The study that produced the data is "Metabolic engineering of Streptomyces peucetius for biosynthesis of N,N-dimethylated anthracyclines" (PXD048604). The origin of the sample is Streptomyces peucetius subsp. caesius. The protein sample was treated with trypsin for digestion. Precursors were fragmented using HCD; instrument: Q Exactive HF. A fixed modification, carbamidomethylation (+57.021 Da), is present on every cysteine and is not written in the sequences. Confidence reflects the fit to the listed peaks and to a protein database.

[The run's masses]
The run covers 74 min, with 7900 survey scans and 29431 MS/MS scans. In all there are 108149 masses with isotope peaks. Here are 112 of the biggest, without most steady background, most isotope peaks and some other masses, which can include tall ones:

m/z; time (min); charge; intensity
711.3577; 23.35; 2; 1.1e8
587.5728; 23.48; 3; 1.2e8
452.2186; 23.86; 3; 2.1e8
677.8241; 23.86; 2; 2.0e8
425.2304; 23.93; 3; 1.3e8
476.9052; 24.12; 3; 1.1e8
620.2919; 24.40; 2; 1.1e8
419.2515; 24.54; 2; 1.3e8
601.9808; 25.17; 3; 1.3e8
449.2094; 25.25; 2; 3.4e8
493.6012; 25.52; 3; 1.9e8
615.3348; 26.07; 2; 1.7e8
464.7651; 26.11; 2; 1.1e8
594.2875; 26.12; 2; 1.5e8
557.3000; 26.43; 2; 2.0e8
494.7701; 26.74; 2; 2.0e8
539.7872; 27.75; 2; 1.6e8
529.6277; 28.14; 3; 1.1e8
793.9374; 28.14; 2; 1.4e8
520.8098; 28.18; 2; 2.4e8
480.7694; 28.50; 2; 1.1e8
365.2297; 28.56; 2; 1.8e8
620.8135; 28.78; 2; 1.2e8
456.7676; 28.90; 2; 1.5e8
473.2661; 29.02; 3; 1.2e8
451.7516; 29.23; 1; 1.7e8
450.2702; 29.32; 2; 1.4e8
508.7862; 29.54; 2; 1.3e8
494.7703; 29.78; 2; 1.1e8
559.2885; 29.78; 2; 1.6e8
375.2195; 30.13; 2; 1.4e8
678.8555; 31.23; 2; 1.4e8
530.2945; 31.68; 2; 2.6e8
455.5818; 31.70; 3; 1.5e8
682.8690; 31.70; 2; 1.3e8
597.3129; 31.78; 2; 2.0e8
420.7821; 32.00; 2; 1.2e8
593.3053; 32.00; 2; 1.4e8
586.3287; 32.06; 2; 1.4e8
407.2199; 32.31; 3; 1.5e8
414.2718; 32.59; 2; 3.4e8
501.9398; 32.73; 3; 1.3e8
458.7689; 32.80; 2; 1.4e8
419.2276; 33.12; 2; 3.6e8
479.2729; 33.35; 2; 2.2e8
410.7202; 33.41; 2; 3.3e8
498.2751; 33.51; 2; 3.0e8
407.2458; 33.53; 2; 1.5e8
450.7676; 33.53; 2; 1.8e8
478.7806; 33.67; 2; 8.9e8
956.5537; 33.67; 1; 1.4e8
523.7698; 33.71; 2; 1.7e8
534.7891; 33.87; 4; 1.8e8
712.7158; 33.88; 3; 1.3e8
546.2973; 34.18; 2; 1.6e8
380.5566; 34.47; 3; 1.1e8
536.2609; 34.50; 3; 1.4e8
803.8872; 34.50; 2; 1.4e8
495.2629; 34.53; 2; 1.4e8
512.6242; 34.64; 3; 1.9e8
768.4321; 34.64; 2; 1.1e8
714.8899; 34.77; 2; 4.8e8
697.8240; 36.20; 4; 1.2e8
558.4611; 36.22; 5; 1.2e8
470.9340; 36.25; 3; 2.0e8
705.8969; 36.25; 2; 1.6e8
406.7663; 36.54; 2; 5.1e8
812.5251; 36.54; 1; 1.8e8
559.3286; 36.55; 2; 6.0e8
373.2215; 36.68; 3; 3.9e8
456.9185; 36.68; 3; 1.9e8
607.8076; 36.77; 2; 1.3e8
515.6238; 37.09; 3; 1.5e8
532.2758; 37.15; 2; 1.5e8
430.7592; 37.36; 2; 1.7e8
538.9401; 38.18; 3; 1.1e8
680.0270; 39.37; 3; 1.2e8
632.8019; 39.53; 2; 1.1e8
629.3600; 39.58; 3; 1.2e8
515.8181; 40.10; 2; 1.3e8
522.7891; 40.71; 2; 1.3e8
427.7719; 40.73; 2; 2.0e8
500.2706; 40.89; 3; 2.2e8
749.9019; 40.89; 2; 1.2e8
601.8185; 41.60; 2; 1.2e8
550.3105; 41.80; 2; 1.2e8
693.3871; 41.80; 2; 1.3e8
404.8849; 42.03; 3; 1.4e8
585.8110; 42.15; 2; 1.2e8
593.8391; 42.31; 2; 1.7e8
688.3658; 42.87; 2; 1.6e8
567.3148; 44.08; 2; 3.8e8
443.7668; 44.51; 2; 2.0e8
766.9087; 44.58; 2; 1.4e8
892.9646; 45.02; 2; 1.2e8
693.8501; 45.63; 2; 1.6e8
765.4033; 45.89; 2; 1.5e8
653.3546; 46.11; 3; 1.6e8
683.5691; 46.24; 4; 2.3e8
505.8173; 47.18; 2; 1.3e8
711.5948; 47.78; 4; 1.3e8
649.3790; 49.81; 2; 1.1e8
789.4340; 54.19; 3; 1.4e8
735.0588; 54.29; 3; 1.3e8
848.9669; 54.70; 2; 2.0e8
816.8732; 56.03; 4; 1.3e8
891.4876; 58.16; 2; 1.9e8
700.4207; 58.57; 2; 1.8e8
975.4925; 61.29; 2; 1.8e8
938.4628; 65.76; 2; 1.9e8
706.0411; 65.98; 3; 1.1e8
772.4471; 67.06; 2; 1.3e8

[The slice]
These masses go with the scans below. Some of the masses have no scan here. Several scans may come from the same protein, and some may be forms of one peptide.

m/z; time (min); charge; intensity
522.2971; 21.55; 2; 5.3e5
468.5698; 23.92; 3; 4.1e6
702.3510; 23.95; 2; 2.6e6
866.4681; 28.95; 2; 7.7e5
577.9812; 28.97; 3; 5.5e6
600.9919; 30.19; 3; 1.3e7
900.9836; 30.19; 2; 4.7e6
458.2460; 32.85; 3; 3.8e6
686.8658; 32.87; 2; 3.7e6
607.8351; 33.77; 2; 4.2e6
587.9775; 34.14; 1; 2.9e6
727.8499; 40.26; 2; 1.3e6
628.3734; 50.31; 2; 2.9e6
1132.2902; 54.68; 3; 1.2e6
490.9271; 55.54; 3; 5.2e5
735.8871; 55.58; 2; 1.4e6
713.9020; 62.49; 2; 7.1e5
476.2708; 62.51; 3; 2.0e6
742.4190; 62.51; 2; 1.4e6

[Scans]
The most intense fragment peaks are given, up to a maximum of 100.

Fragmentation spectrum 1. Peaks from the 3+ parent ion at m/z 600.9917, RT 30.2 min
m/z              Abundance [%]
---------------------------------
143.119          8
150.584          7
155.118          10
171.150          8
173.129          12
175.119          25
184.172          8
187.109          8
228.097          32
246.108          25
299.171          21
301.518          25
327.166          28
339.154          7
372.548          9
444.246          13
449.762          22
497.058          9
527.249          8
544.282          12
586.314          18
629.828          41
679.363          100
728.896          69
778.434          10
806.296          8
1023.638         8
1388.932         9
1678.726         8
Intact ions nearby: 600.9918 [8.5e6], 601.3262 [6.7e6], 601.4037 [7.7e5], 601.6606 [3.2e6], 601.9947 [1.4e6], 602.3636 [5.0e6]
Annotation: y1 at 175.12, VS internal at 187.11, b3-H2O at 228.10, b3 at 246.11, b4-H2O at 327.17, b5 at 444.25, y8(2+) at 449.76, y5 at 544.28, y11(2+) at 586.31, y12(2+) at 629.83, y13(2+) at 679.36, y14(2+) at 728.90, y15(2+) at 778.43
Best hit: SGTVVVSGTDVVRPSGQR
Match confidence: fairly high

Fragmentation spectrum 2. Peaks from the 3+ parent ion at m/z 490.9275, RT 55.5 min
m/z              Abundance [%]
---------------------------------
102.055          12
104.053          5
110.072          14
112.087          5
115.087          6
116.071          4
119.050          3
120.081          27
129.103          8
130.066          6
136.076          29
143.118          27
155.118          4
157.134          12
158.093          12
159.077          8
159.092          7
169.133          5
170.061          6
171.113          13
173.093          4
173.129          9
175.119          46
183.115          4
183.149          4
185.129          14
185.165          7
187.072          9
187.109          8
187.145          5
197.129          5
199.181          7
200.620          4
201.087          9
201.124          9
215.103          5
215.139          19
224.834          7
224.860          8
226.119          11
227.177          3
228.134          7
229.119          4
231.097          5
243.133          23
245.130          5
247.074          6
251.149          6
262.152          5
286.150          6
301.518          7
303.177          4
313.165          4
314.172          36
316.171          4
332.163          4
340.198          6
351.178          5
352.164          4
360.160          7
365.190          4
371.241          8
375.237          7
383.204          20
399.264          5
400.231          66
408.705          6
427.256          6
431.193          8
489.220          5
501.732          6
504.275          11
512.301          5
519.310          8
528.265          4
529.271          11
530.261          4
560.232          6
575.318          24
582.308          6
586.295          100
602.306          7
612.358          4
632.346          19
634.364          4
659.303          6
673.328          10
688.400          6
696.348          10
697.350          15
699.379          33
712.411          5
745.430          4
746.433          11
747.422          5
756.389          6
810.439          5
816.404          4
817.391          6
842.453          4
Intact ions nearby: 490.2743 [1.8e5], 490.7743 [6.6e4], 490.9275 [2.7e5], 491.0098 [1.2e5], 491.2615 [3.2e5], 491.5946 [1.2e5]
Annotation: Imm-E at 102.06, Imm-M at 104.05, Imm-R-NH3 at 112.09, y1-NH3 at 158.09, y1 at 175.12, y3(2+) at 200.62, a2 at 215.14, b2 at 243.13, y2-NH3 at 286.15, y2 at 303.18, b3 at 314.17, ALM internal at 316.17, LMD internal at 360.16, y3-NH3 at 383.20, a4 at 399.26, y3 at 400.23, b4 at 427.26, ALMD internal at 431.19, y4 at 529.27, y5 at 586.30, b6 at 673.33, y6 at 699.38
Best hit: IEALMDVLGEPQR
Match confidence: high
Protein: tetrahydrofolate synthase (OGH68_11900, A0ABY6I5K8)

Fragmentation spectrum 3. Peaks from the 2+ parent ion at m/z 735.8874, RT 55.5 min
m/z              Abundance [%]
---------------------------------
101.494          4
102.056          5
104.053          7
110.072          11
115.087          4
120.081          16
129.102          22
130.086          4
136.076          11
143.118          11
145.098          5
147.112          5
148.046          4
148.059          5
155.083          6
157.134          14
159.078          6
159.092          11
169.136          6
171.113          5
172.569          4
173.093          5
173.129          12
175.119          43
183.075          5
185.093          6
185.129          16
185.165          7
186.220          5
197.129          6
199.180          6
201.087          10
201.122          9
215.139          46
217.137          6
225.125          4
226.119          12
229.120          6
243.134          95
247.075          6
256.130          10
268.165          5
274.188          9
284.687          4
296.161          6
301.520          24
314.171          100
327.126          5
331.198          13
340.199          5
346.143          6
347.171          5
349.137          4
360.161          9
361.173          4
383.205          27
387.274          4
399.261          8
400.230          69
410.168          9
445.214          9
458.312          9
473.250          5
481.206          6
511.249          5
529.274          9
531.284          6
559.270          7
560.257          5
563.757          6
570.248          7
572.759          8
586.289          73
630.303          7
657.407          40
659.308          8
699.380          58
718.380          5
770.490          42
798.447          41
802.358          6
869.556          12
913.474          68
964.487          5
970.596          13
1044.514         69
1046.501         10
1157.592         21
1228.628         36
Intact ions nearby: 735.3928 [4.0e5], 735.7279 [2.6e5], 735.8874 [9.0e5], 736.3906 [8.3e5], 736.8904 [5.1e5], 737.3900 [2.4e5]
Same neutral mass as scan 2, at another charge and at about the same time. The peaks in common include that scan's b2, b3, y1, y3, y4, y5 and y6.
Annotation: Imm-E at 102.06, Imm-M at 104.05, LG-CO internal at 143.12, AL-CO internal at 157.13, LG internal at 171.11, EA-CO internal at 173.09, y1 at 175.12, EA-H2O internal at 183.08, AL internal at 185.13, EA internal at 201.09, a2 at 215.14, b2-H2O at 225.13, PQ internal at 226.12, b2 at 243.13, MD internal at 247.08, b3-H2O at 296.16, b3 at 314.17, MDV internal at 346.14, LMD internal at 360.16, y3-NH3 at 383.21, y3 at 400.23, EALM internal at 445.21, y4 at 529.27, y5 at 586.29, y6 at 699.38, y7 at 798.45, y8 at 913.47, y9 at 1044.51, y10 at 1157.59, y11 at 1228.63
Best hit: IEALMDVLGEPQR
Match confidence: high
Protein: tetrahydrofolate synthase (OGH68_11900, A0ABY6I5K8)
Looks chimeric with: KTDDVAGDGTTTATVLAQALVR [z=3] - y2 at 274.19, y3 at 387.27, y4 at 458.31, b5 at 559.27, y6 at 657.41, y7 at 770.49, b8 at 802.36, y8 at 869.56

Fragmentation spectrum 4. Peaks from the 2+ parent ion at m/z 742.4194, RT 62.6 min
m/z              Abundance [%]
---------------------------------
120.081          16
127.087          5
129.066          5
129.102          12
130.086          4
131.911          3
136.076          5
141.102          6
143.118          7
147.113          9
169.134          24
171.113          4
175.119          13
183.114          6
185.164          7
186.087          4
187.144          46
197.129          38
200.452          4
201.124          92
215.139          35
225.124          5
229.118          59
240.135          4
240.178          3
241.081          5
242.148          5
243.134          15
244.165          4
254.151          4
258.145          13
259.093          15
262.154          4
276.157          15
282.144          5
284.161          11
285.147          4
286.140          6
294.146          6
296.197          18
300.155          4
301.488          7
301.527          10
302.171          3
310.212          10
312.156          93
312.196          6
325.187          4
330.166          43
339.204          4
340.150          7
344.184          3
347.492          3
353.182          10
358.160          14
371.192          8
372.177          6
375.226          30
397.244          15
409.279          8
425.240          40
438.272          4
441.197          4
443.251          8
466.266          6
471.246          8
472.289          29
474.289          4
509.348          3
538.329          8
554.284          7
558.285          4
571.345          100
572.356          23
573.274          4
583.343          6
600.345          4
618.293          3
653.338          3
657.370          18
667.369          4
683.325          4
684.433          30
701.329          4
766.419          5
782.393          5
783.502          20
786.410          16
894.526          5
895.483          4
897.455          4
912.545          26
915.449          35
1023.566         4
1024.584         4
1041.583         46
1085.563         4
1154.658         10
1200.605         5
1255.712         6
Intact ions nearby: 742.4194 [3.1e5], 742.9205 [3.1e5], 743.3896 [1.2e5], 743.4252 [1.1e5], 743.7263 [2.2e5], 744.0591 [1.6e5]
Annotation: y1-H2O at 129.10, y1-NH3 at 130.09, y1 at 147.11, PV-CO internal at 169.13, IT-CO internal at 187.14, PV internal at 197.13, a2 at 201.12, IT internal at 215.14, b2 at 229.12, EE-H2O internal at 241.08, y2-H2O at 258.15, EE internal at 259.09, y2 at 276.16, PVV internal at 296.20, a3 at 302.17, VLP internal at 310.21, b3-H2O at 312.16, b3 at 330.17, EEV-H2O internal at 340.15, TIE internal at 344.18, EEV internal at 358.16, IEE internal at 372.18, y3 at 375.23, VLPV internal at 409.28, b4-H2O at 425.24, b4 at 443.25, IEEV internal at 471.25, y4 at 474.29, b5-H2O at 554.28, y5 at 571.35, b6-H2O at 683.33, y6 at 684.43, b6 at 701.33, b7-H2O at 782.39, y7 at 783.50, y8-H2O at 894.53, b8-H2O at 895.48, y8 at 912.55, y9-H2O at 1023.57, y9 at 1041.58, y10 at 1154.66, y11 at 1255.71
Best hit: DITIEEVLPVVEK
Match confidence: high
Protein: Octanoyltransferase (lipB, A0ABY6I425)
Looks chimeric with: EIGAIVLGEFNGIEEGQPVTR [z=3] - y1 at 175.12, b2 at 243.13, b3 at 300.16, b4 at 371.19, y4 at 472.29, b6 at 583.34, y5 at 600.35, y6 at 657.37, y7 at 786.41, y8 at 915.45, y10 at 1085.56

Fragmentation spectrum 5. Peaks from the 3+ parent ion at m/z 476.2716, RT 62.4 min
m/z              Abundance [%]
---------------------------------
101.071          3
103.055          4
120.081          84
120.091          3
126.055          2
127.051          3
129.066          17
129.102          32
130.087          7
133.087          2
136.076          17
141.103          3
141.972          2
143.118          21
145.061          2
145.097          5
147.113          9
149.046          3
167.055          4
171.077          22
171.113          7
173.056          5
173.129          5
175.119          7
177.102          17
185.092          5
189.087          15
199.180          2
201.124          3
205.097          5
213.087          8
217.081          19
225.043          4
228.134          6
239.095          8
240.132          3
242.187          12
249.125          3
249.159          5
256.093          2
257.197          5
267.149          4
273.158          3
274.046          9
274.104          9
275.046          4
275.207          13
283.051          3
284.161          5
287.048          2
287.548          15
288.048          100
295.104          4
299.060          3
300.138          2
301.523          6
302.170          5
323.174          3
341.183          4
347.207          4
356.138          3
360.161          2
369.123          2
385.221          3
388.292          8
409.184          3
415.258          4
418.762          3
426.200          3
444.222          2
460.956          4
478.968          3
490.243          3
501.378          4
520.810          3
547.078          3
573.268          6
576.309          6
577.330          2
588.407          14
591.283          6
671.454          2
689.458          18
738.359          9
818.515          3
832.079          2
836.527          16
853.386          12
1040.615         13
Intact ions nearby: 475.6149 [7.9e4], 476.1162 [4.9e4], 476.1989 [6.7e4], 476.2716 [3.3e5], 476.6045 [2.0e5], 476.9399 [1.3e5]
Annotation: Imm-F at 120.08, y1-H2O at 129.10, y1-NH3 at 130.09, y1 at 147.11, a2 at 189.09, b2 at 217.08, GLG internal at 228.13, b3-H2O at 256.09, y2-H2O at 257.20, b3 at 274.10, y2 at 275.21, TSI-H2O internal at 284.16, TSI internal at 302.17, y3 at 388.29, TSIL internal at 415.26, y7(2+) at 418.76, b5-H2O at 426.20, y4 at 501.38, y9(2+) at 520.81, b6-H2O at 573.27, y5 at 588.41, b6 at 591.28, y6-H2O at 671.45, y6 at 689.46, b7 at 738.36, y7-H2O at 818.52, y7 at 836.53, y9 at 1040.62
Best hit: TDGLGFFTSILKK
Match confidence: high

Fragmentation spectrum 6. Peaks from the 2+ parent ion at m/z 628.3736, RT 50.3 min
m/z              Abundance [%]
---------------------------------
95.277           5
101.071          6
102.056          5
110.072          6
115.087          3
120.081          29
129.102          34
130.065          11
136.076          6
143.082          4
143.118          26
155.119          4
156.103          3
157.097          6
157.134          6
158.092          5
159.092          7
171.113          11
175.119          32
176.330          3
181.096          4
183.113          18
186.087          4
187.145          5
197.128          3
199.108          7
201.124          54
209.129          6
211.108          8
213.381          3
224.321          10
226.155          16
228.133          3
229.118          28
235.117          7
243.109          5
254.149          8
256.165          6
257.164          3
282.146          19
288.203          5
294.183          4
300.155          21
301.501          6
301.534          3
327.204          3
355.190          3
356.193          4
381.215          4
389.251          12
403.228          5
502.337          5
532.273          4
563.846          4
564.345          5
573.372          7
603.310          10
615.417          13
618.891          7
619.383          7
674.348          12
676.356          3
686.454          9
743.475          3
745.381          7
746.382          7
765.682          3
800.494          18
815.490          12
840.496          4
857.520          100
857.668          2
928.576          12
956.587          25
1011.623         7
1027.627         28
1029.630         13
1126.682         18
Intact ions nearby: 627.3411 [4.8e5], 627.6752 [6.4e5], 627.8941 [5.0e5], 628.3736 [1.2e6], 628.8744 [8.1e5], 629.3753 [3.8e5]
Annotation: Imm-Q at 101.07, a1 at 102.06, VG-CO internal at 129.10, VA-CO internal at 143.12, VG internal at 157.10, y1-NH3 at 158.09, VA internal at 171.11, y1 at 175.12, GQ internal at 186.09, a2 at 201.12, b2-H2O at 211.11, AVG internal at 228.13, b2 at 229.12, GGQ internal at 243.11, b3-H2O at 282.15, y2 at 288.20, b3 at 300.16, VAVG internal at 327.20, GGQL internal at 356.19, b4-H2O at 381.22, y3 at 389.25, y4 at 502.34, y11(2+) at 563.85, y11(2+)+i at 564.35, y5 at 615.42, y6 at 743.48, y7 at 800.49, y8-NH3 at 840.50, y8 at 857.52, y9 at 956.59, y10 at 1027.63, y11 at 1126.68
Best hit: EVAVGGQLLTLR
Match confidence: high
Protein: tetrahydrofolate synthase (OGH68_11900, A0ABY6I5K8)

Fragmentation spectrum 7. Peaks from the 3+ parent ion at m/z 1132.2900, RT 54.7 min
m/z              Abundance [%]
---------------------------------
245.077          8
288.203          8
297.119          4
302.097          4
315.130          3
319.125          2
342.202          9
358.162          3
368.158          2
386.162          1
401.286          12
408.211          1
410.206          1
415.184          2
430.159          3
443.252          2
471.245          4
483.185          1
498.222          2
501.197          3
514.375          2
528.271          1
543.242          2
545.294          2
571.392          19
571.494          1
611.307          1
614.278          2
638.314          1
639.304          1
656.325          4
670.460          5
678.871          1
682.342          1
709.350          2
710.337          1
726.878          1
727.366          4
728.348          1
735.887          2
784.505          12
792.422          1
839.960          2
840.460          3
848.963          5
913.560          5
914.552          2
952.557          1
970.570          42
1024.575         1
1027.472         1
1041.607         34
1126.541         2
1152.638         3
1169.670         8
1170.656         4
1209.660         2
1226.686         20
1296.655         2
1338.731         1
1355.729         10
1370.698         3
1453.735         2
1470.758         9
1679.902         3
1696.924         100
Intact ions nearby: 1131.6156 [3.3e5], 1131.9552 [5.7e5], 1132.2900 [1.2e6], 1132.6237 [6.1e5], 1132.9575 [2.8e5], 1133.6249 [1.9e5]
Annotation: -
Best hit: unknown

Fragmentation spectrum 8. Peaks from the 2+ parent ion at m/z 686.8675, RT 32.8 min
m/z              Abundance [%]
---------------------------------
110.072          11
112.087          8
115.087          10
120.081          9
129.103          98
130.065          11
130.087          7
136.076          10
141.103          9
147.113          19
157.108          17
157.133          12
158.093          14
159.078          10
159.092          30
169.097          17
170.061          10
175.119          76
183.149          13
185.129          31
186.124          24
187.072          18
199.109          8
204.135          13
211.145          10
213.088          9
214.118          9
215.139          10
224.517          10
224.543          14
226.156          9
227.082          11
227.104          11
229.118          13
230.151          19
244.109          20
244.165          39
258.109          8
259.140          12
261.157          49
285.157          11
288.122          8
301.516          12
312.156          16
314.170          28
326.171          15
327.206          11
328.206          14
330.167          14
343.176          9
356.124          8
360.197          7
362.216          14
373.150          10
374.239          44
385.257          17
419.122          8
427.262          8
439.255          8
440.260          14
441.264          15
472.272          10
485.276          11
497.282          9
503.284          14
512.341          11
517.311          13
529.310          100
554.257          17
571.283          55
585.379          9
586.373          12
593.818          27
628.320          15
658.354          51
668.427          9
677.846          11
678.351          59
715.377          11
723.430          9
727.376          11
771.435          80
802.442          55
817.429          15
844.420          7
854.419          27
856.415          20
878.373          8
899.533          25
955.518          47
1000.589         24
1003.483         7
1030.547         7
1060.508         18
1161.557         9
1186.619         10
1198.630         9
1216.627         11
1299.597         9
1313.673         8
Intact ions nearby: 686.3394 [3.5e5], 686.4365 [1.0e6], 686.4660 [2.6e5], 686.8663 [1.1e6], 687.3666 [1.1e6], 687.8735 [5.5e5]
Annotation: Imm-R-NH3 at 112.09, y1-H2O at 157.11, y1-NH3 at 158.09, Imm-W at 159.09, y1 at 175.12, b2 at 244.11, GET internal at 288.12, b3 at 373.15, y8-H2O(2+) at 441.26, y5 at 529.31, y11(2+) at 593.82, y6 at 658.35, precursor-NH3(2+) at 678.35, b6 at 715.38, y7 at 771.44, b7 at 844.42, y8 at 899.53, y9 at 1000.59
Best hit: WGETKLEPSVAR
Match confidence: high
Protein: tetrahydrofolate synthase (OGH68_11900, A0ABY6I5K8)

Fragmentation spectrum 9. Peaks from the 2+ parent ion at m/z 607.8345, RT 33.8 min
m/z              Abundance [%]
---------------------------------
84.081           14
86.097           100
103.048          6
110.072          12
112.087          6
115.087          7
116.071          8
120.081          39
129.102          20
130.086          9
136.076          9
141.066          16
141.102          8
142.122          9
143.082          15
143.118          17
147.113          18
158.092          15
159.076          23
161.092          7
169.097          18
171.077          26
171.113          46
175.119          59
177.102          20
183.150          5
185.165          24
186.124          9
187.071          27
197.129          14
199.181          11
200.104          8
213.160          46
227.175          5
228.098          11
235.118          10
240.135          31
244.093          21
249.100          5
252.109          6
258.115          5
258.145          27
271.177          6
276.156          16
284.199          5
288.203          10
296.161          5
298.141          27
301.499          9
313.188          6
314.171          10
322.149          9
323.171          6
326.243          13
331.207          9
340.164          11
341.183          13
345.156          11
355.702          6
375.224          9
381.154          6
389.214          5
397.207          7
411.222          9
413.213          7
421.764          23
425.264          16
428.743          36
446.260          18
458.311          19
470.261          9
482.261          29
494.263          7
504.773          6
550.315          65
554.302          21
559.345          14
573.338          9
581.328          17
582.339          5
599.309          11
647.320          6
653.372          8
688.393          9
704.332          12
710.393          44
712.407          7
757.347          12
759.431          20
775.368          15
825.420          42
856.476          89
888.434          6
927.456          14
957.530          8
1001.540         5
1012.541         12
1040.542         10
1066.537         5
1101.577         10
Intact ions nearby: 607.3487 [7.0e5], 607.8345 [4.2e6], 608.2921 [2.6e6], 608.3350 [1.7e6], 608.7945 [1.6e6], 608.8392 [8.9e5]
Annotation: Imm-K-NH3 at 84.08, Imm-L/I at 86.10, y1-H2O at 129.10, y1-NH3 at 130.09, a2 at 143.12, y1 at 147.11, b2 at 171.11, b3-H2O at 240.14, b3 at 258.15, y2 at 276.16, IAV internal at 284.20, AEI-H2O internal at 296.16, PAE internal at 298.14, AEI internal at 314.17, b4-H2O at 341.18, y3 at 375.22, PAEI internal at 411.22, y8(2+) at 428.74, y4 at 446.26, y9-H2O(2+) at 470.26, PAEIA internal at 482.26, y5 at 559.35, PAEIAV internal at 581.33, y6 at 688.39, y7 at 759.43, y8 at 856.48, y9 at 957.53, y11 at 1101.58
Best hit: LGSTPAEIAVEK
Match confidence: high
Protein: tetrahydrofolate synthase (OGH68_11900, A0ABY6I5K8)
Looks chimeric with: ADGFDGVEHLR [z=2] - y1 at 175.12, b2 at 187.07, b3 at 244.09, y2 at 288.20, y3 at 425.26, y4 at 554.30, y5 at 653.37, y6 at 710.39, y7 at 825.42

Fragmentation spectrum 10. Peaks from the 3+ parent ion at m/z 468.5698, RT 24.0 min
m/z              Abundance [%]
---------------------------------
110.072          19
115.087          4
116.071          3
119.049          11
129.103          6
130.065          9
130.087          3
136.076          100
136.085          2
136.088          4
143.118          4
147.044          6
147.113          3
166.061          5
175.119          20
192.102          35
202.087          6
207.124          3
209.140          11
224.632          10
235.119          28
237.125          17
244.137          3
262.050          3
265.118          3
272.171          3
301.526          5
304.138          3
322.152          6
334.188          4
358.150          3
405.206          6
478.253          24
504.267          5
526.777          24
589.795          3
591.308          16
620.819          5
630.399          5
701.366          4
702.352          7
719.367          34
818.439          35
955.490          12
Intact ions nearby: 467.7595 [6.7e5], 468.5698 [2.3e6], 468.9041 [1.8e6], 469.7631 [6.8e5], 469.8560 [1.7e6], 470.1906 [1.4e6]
Annotation: Imm-H at 110.07, Imm-Y at 136.08, y1 at 175.12, PH-CO internal at 207.12, PH internal at 235.12, a2 at 237.13, b2 at 265.12, SPH-H2O internal at 304.14, SPH internal at 322.15, PHV internal at 334.19, y3 at 405.21, y8(2+) at 478.25, y9(2+) at 526.78, y5 at 591.31, y11(2+) at 620.82, y6-H2O at 701.37, y6-NH3 at 702.35, y6 at 719.37, y7 at 818.44, y8 at 955.49
Best hit: YTSPHVQSVTER
Match confidence: high
Protein: tetrahydrofolate synthase (OGH68_11900, A0ABY6I5K8)

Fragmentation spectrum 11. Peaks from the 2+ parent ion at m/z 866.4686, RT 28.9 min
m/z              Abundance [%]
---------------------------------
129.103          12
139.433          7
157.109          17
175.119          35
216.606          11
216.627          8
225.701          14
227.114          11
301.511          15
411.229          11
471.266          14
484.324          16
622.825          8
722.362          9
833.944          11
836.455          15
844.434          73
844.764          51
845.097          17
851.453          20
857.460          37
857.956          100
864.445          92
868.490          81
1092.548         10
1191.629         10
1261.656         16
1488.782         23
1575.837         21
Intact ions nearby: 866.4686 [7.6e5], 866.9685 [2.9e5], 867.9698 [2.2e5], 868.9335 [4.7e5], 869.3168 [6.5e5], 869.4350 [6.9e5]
Annotation: y1-H2O at 157.11, y1 at 175.12, b2-NH3 at 227.11, y5 at 471.27, b12-NH3(2+) at 622.83, y7 at 722.36, b8-NH3 at 851.45, precursor-H2O(2+) at 857.46, precursor-NH3(2+) at 857.96, y9 at 864.45, b8 at 868.49, y11 at 1092.55, y12 at 1191.63, b12 at 1261.66, y15 at 1488.78, y16 at 1575.84
Best hit: RSPTVVLDAAHNPAGAR
Match confidence: high
Protein: tetrahydrofolate synthase (OGH68_11900, A0ABY6I5K8)

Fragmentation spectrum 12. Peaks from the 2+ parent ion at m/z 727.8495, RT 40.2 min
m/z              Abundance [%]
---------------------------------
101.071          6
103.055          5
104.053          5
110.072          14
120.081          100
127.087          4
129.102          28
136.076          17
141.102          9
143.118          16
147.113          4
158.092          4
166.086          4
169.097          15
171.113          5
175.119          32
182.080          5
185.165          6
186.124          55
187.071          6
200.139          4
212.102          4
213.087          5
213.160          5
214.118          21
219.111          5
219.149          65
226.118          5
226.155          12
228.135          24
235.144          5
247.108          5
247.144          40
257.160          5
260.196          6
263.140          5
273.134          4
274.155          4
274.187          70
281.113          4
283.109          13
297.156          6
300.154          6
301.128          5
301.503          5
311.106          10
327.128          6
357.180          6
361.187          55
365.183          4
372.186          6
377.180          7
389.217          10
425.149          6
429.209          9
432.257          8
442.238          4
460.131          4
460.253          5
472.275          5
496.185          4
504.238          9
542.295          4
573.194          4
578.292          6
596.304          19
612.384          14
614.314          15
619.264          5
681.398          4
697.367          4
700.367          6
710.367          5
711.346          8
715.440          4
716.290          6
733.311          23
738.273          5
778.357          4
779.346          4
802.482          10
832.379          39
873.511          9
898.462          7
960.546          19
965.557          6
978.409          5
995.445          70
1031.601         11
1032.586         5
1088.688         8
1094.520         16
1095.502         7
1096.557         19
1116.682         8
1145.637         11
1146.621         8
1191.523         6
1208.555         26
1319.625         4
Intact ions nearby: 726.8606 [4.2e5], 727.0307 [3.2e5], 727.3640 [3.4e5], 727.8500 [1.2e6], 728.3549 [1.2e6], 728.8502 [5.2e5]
Annotation: Imm-F at 120.08, Imm-Y at 136.08, y1-NH3 at 158.09, y1 at 175.12, VN-CO internal at 186.12, VN internal at 214.12, a2 at 219.15, VY-CO internal at 235.14, b2 at 247.14, y2-NH3 at 257.16, VY internal at 263.14, y2 at 274.19, b3 at 361.19, y3-NH3 at 372.19, NVY internal at 377.18, y3 at 389.22, a4 at 432.26, NDDD internal at 460.13, b4 at 460.25, y4 at 504.24, y5 at 619.26, y6-NH3 at 716.29, y6 at 733.31, y7 at 832.38, y8-NH3 at 978.41, y8 at 995.45, y9 at 1094.52, y10-NH3 at 1191.52, y10 at 1208.56
Best hit: FVNVYVNDDDVR
Match confidence: high
Protein: MoaD/ThiS family protein (OGH68_16425, A0ABY6I9L1)
Looks chimeric with: M(ox)YNASASTLNLVR [z=2] - b2 at 311.11, b3 at 425.15, b4 at 496.19, y7 at 802.48, y8 at 873.51, y9 at 960.55

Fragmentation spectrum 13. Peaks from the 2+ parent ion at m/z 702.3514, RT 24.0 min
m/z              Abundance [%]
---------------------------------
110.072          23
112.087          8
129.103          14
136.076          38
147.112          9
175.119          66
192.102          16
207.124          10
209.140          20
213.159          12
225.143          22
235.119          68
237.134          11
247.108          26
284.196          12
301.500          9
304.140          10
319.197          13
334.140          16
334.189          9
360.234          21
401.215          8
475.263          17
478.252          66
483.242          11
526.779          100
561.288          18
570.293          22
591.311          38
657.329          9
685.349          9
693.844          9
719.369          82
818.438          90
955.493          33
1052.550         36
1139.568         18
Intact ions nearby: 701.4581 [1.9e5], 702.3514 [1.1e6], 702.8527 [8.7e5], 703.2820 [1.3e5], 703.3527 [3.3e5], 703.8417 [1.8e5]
Same neutral mass as scan 10, at another charge and at about the same time. Shared peaks include scan 10's y1, y5, y6, y7, y8, y8(2+) and y9(2+).
Annotation: Imm-H at 110.07, Imm-R-NH3 at 112.09, Imm-Y at 136.08, y1 at 175.12, PH-CO internal at 207.12, HV-CO internal at 209.14, PH internal at 235.12, HV internal at 237.13, b2-H2O at 247.11, b3-H2O at 334.14, PHV internal at 334.19, y8(2+) at 478.25, y9(2+) at 526.78, y10-H2O(2+) at 561.29, y10(2+) at 570.29, y5 at 591.31, precursor-NH3(2+) at 693.84, y6 at 719.37, y7 at 818.44, y8 at 955.49, y9 at 1052.55
Best hit: YTSPHVQSVTER
Match confidence: high
Protein: tetrahydrofolate synthase (OGH68_11900, A0ABY6I5K8)

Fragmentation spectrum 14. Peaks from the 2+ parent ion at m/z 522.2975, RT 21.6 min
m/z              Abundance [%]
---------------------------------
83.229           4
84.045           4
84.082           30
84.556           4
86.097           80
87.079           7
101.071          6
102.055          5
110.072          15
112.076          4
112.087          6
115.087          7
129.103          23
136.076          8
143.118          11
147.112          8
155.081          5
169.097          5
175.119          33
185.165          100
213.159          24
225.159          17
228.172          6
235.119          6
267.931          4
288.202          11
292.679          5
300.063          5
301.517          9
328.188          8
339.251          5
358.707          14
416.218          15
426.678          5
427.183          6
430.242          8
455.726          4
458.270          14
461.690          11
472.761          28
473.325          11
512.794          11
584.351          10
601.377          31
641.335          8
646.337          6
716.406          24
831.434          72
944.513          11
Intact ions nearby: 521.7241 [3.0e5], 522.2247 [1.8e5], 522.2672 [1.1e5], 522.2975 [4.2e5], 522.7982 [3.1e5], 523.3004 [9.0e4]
Annotation: Imm-Q-NH3 at 84.05, Imm-K-NH3 at 84.08, Imm-L/I at 86.10, Imm-Q at 101.07, Imm-R-NH3 at 112.09, y1 at 175.12, a2 at 185.17, b2 at 213.16, y2 at 288.20, y5-NH3(2+) at 292.68, b3 at 328.19, y6(2+) at 358.71, y7(2+) at 416.22, y8(2+) at 472.76, y4 at 473.33, y5-NH3 at 584.35, y5 at 601.38, y6 at 716.41, y7 at 831.43, y8 at 944.51
Best hit: VLDDQGKLR
Match confidence: high
Protein: MoaD/ThiS family protein (OGH68_16425, A0ABY6I9L1)

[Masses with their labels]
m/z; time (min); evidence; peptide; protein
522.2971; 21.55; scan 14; VLDDQGKLR; MoaD/ThiS family protein (A0ABY6I9L1)
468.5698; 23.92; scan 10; YTSPHVQSVTER; tetrahydrofolate synthase (A0ABY6I5K8)
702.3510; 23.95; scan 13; YTSPHVQSVTER; tetrahydrofolate synthase (A0ABY6I5K8)
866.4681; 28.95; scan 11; RSPTVVLDAAHNPAGAR; tetrahydrofolate synthase (A0ABY6I5K8)
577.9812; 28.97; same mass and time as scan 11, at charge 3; RSPTVVLDAAHNPAGAR; tetrahydrofolate synthase (A0ABY6I5K8)
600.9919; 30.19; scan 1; SGTVVVSGTDVVRPSGQR; -
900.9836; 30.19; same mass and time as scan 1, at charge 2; SGTVVVSGTDVVRPSGQR; -
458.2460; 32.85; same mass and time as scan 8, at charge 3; WGETKLEPSVAR; tetrahydrofolate synthase (A0ABY6I5K8)
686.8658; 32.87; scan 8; WGETKLEPSVAR; tetrahydrofolate synthase (A0ABY6I5K8)
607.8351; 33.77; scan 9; LGSTPAEIAVEK; tetrahydrofolate synthase (A0ABY6I5K8)
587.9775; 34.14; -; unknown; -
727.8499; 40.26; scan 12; FVNVYVNDDDVR; MoaD/ThiS family protein (A0ABY6I9L1)
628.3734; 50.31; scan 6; EVAVGGQLLTLR; tetrahydrofolate synthase (A0ABY6I5K8)
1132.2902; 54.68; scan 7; unknown; -
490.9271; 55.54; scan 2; IEALMDVLGEPQR; tetrahydrofolate synthase (A0ABY6I5K8)
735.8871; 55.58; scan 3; IEALMDVLGEPQR; tetrahydrofolate synthase (A0ABY6I5K8)
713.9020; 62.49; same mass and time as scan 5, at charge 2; TDGLGFFTSILKK; -
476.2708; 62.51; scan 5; TDGLGFFTSILKK; -
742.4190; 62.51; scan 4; DITIEEVLPVVEK; lipB

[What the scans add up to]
- Scans 2, 3, 6, 8, 9, 10, 11 and 13: 6 peptides of tetrahydrofolate synthase (OGH68_11900, A0ABY6I5K8). These scans cover residues 83-107, 141-152, 243-254, 301-312 and 378-394 of its 511 residues.
- Scans 12 and 14: 2 peptides of MoaD/ThiS family protein (OGH68_16425, A0ABY6I9L1). These scans cover residues 46-54 and 56-67 of its 91 residues.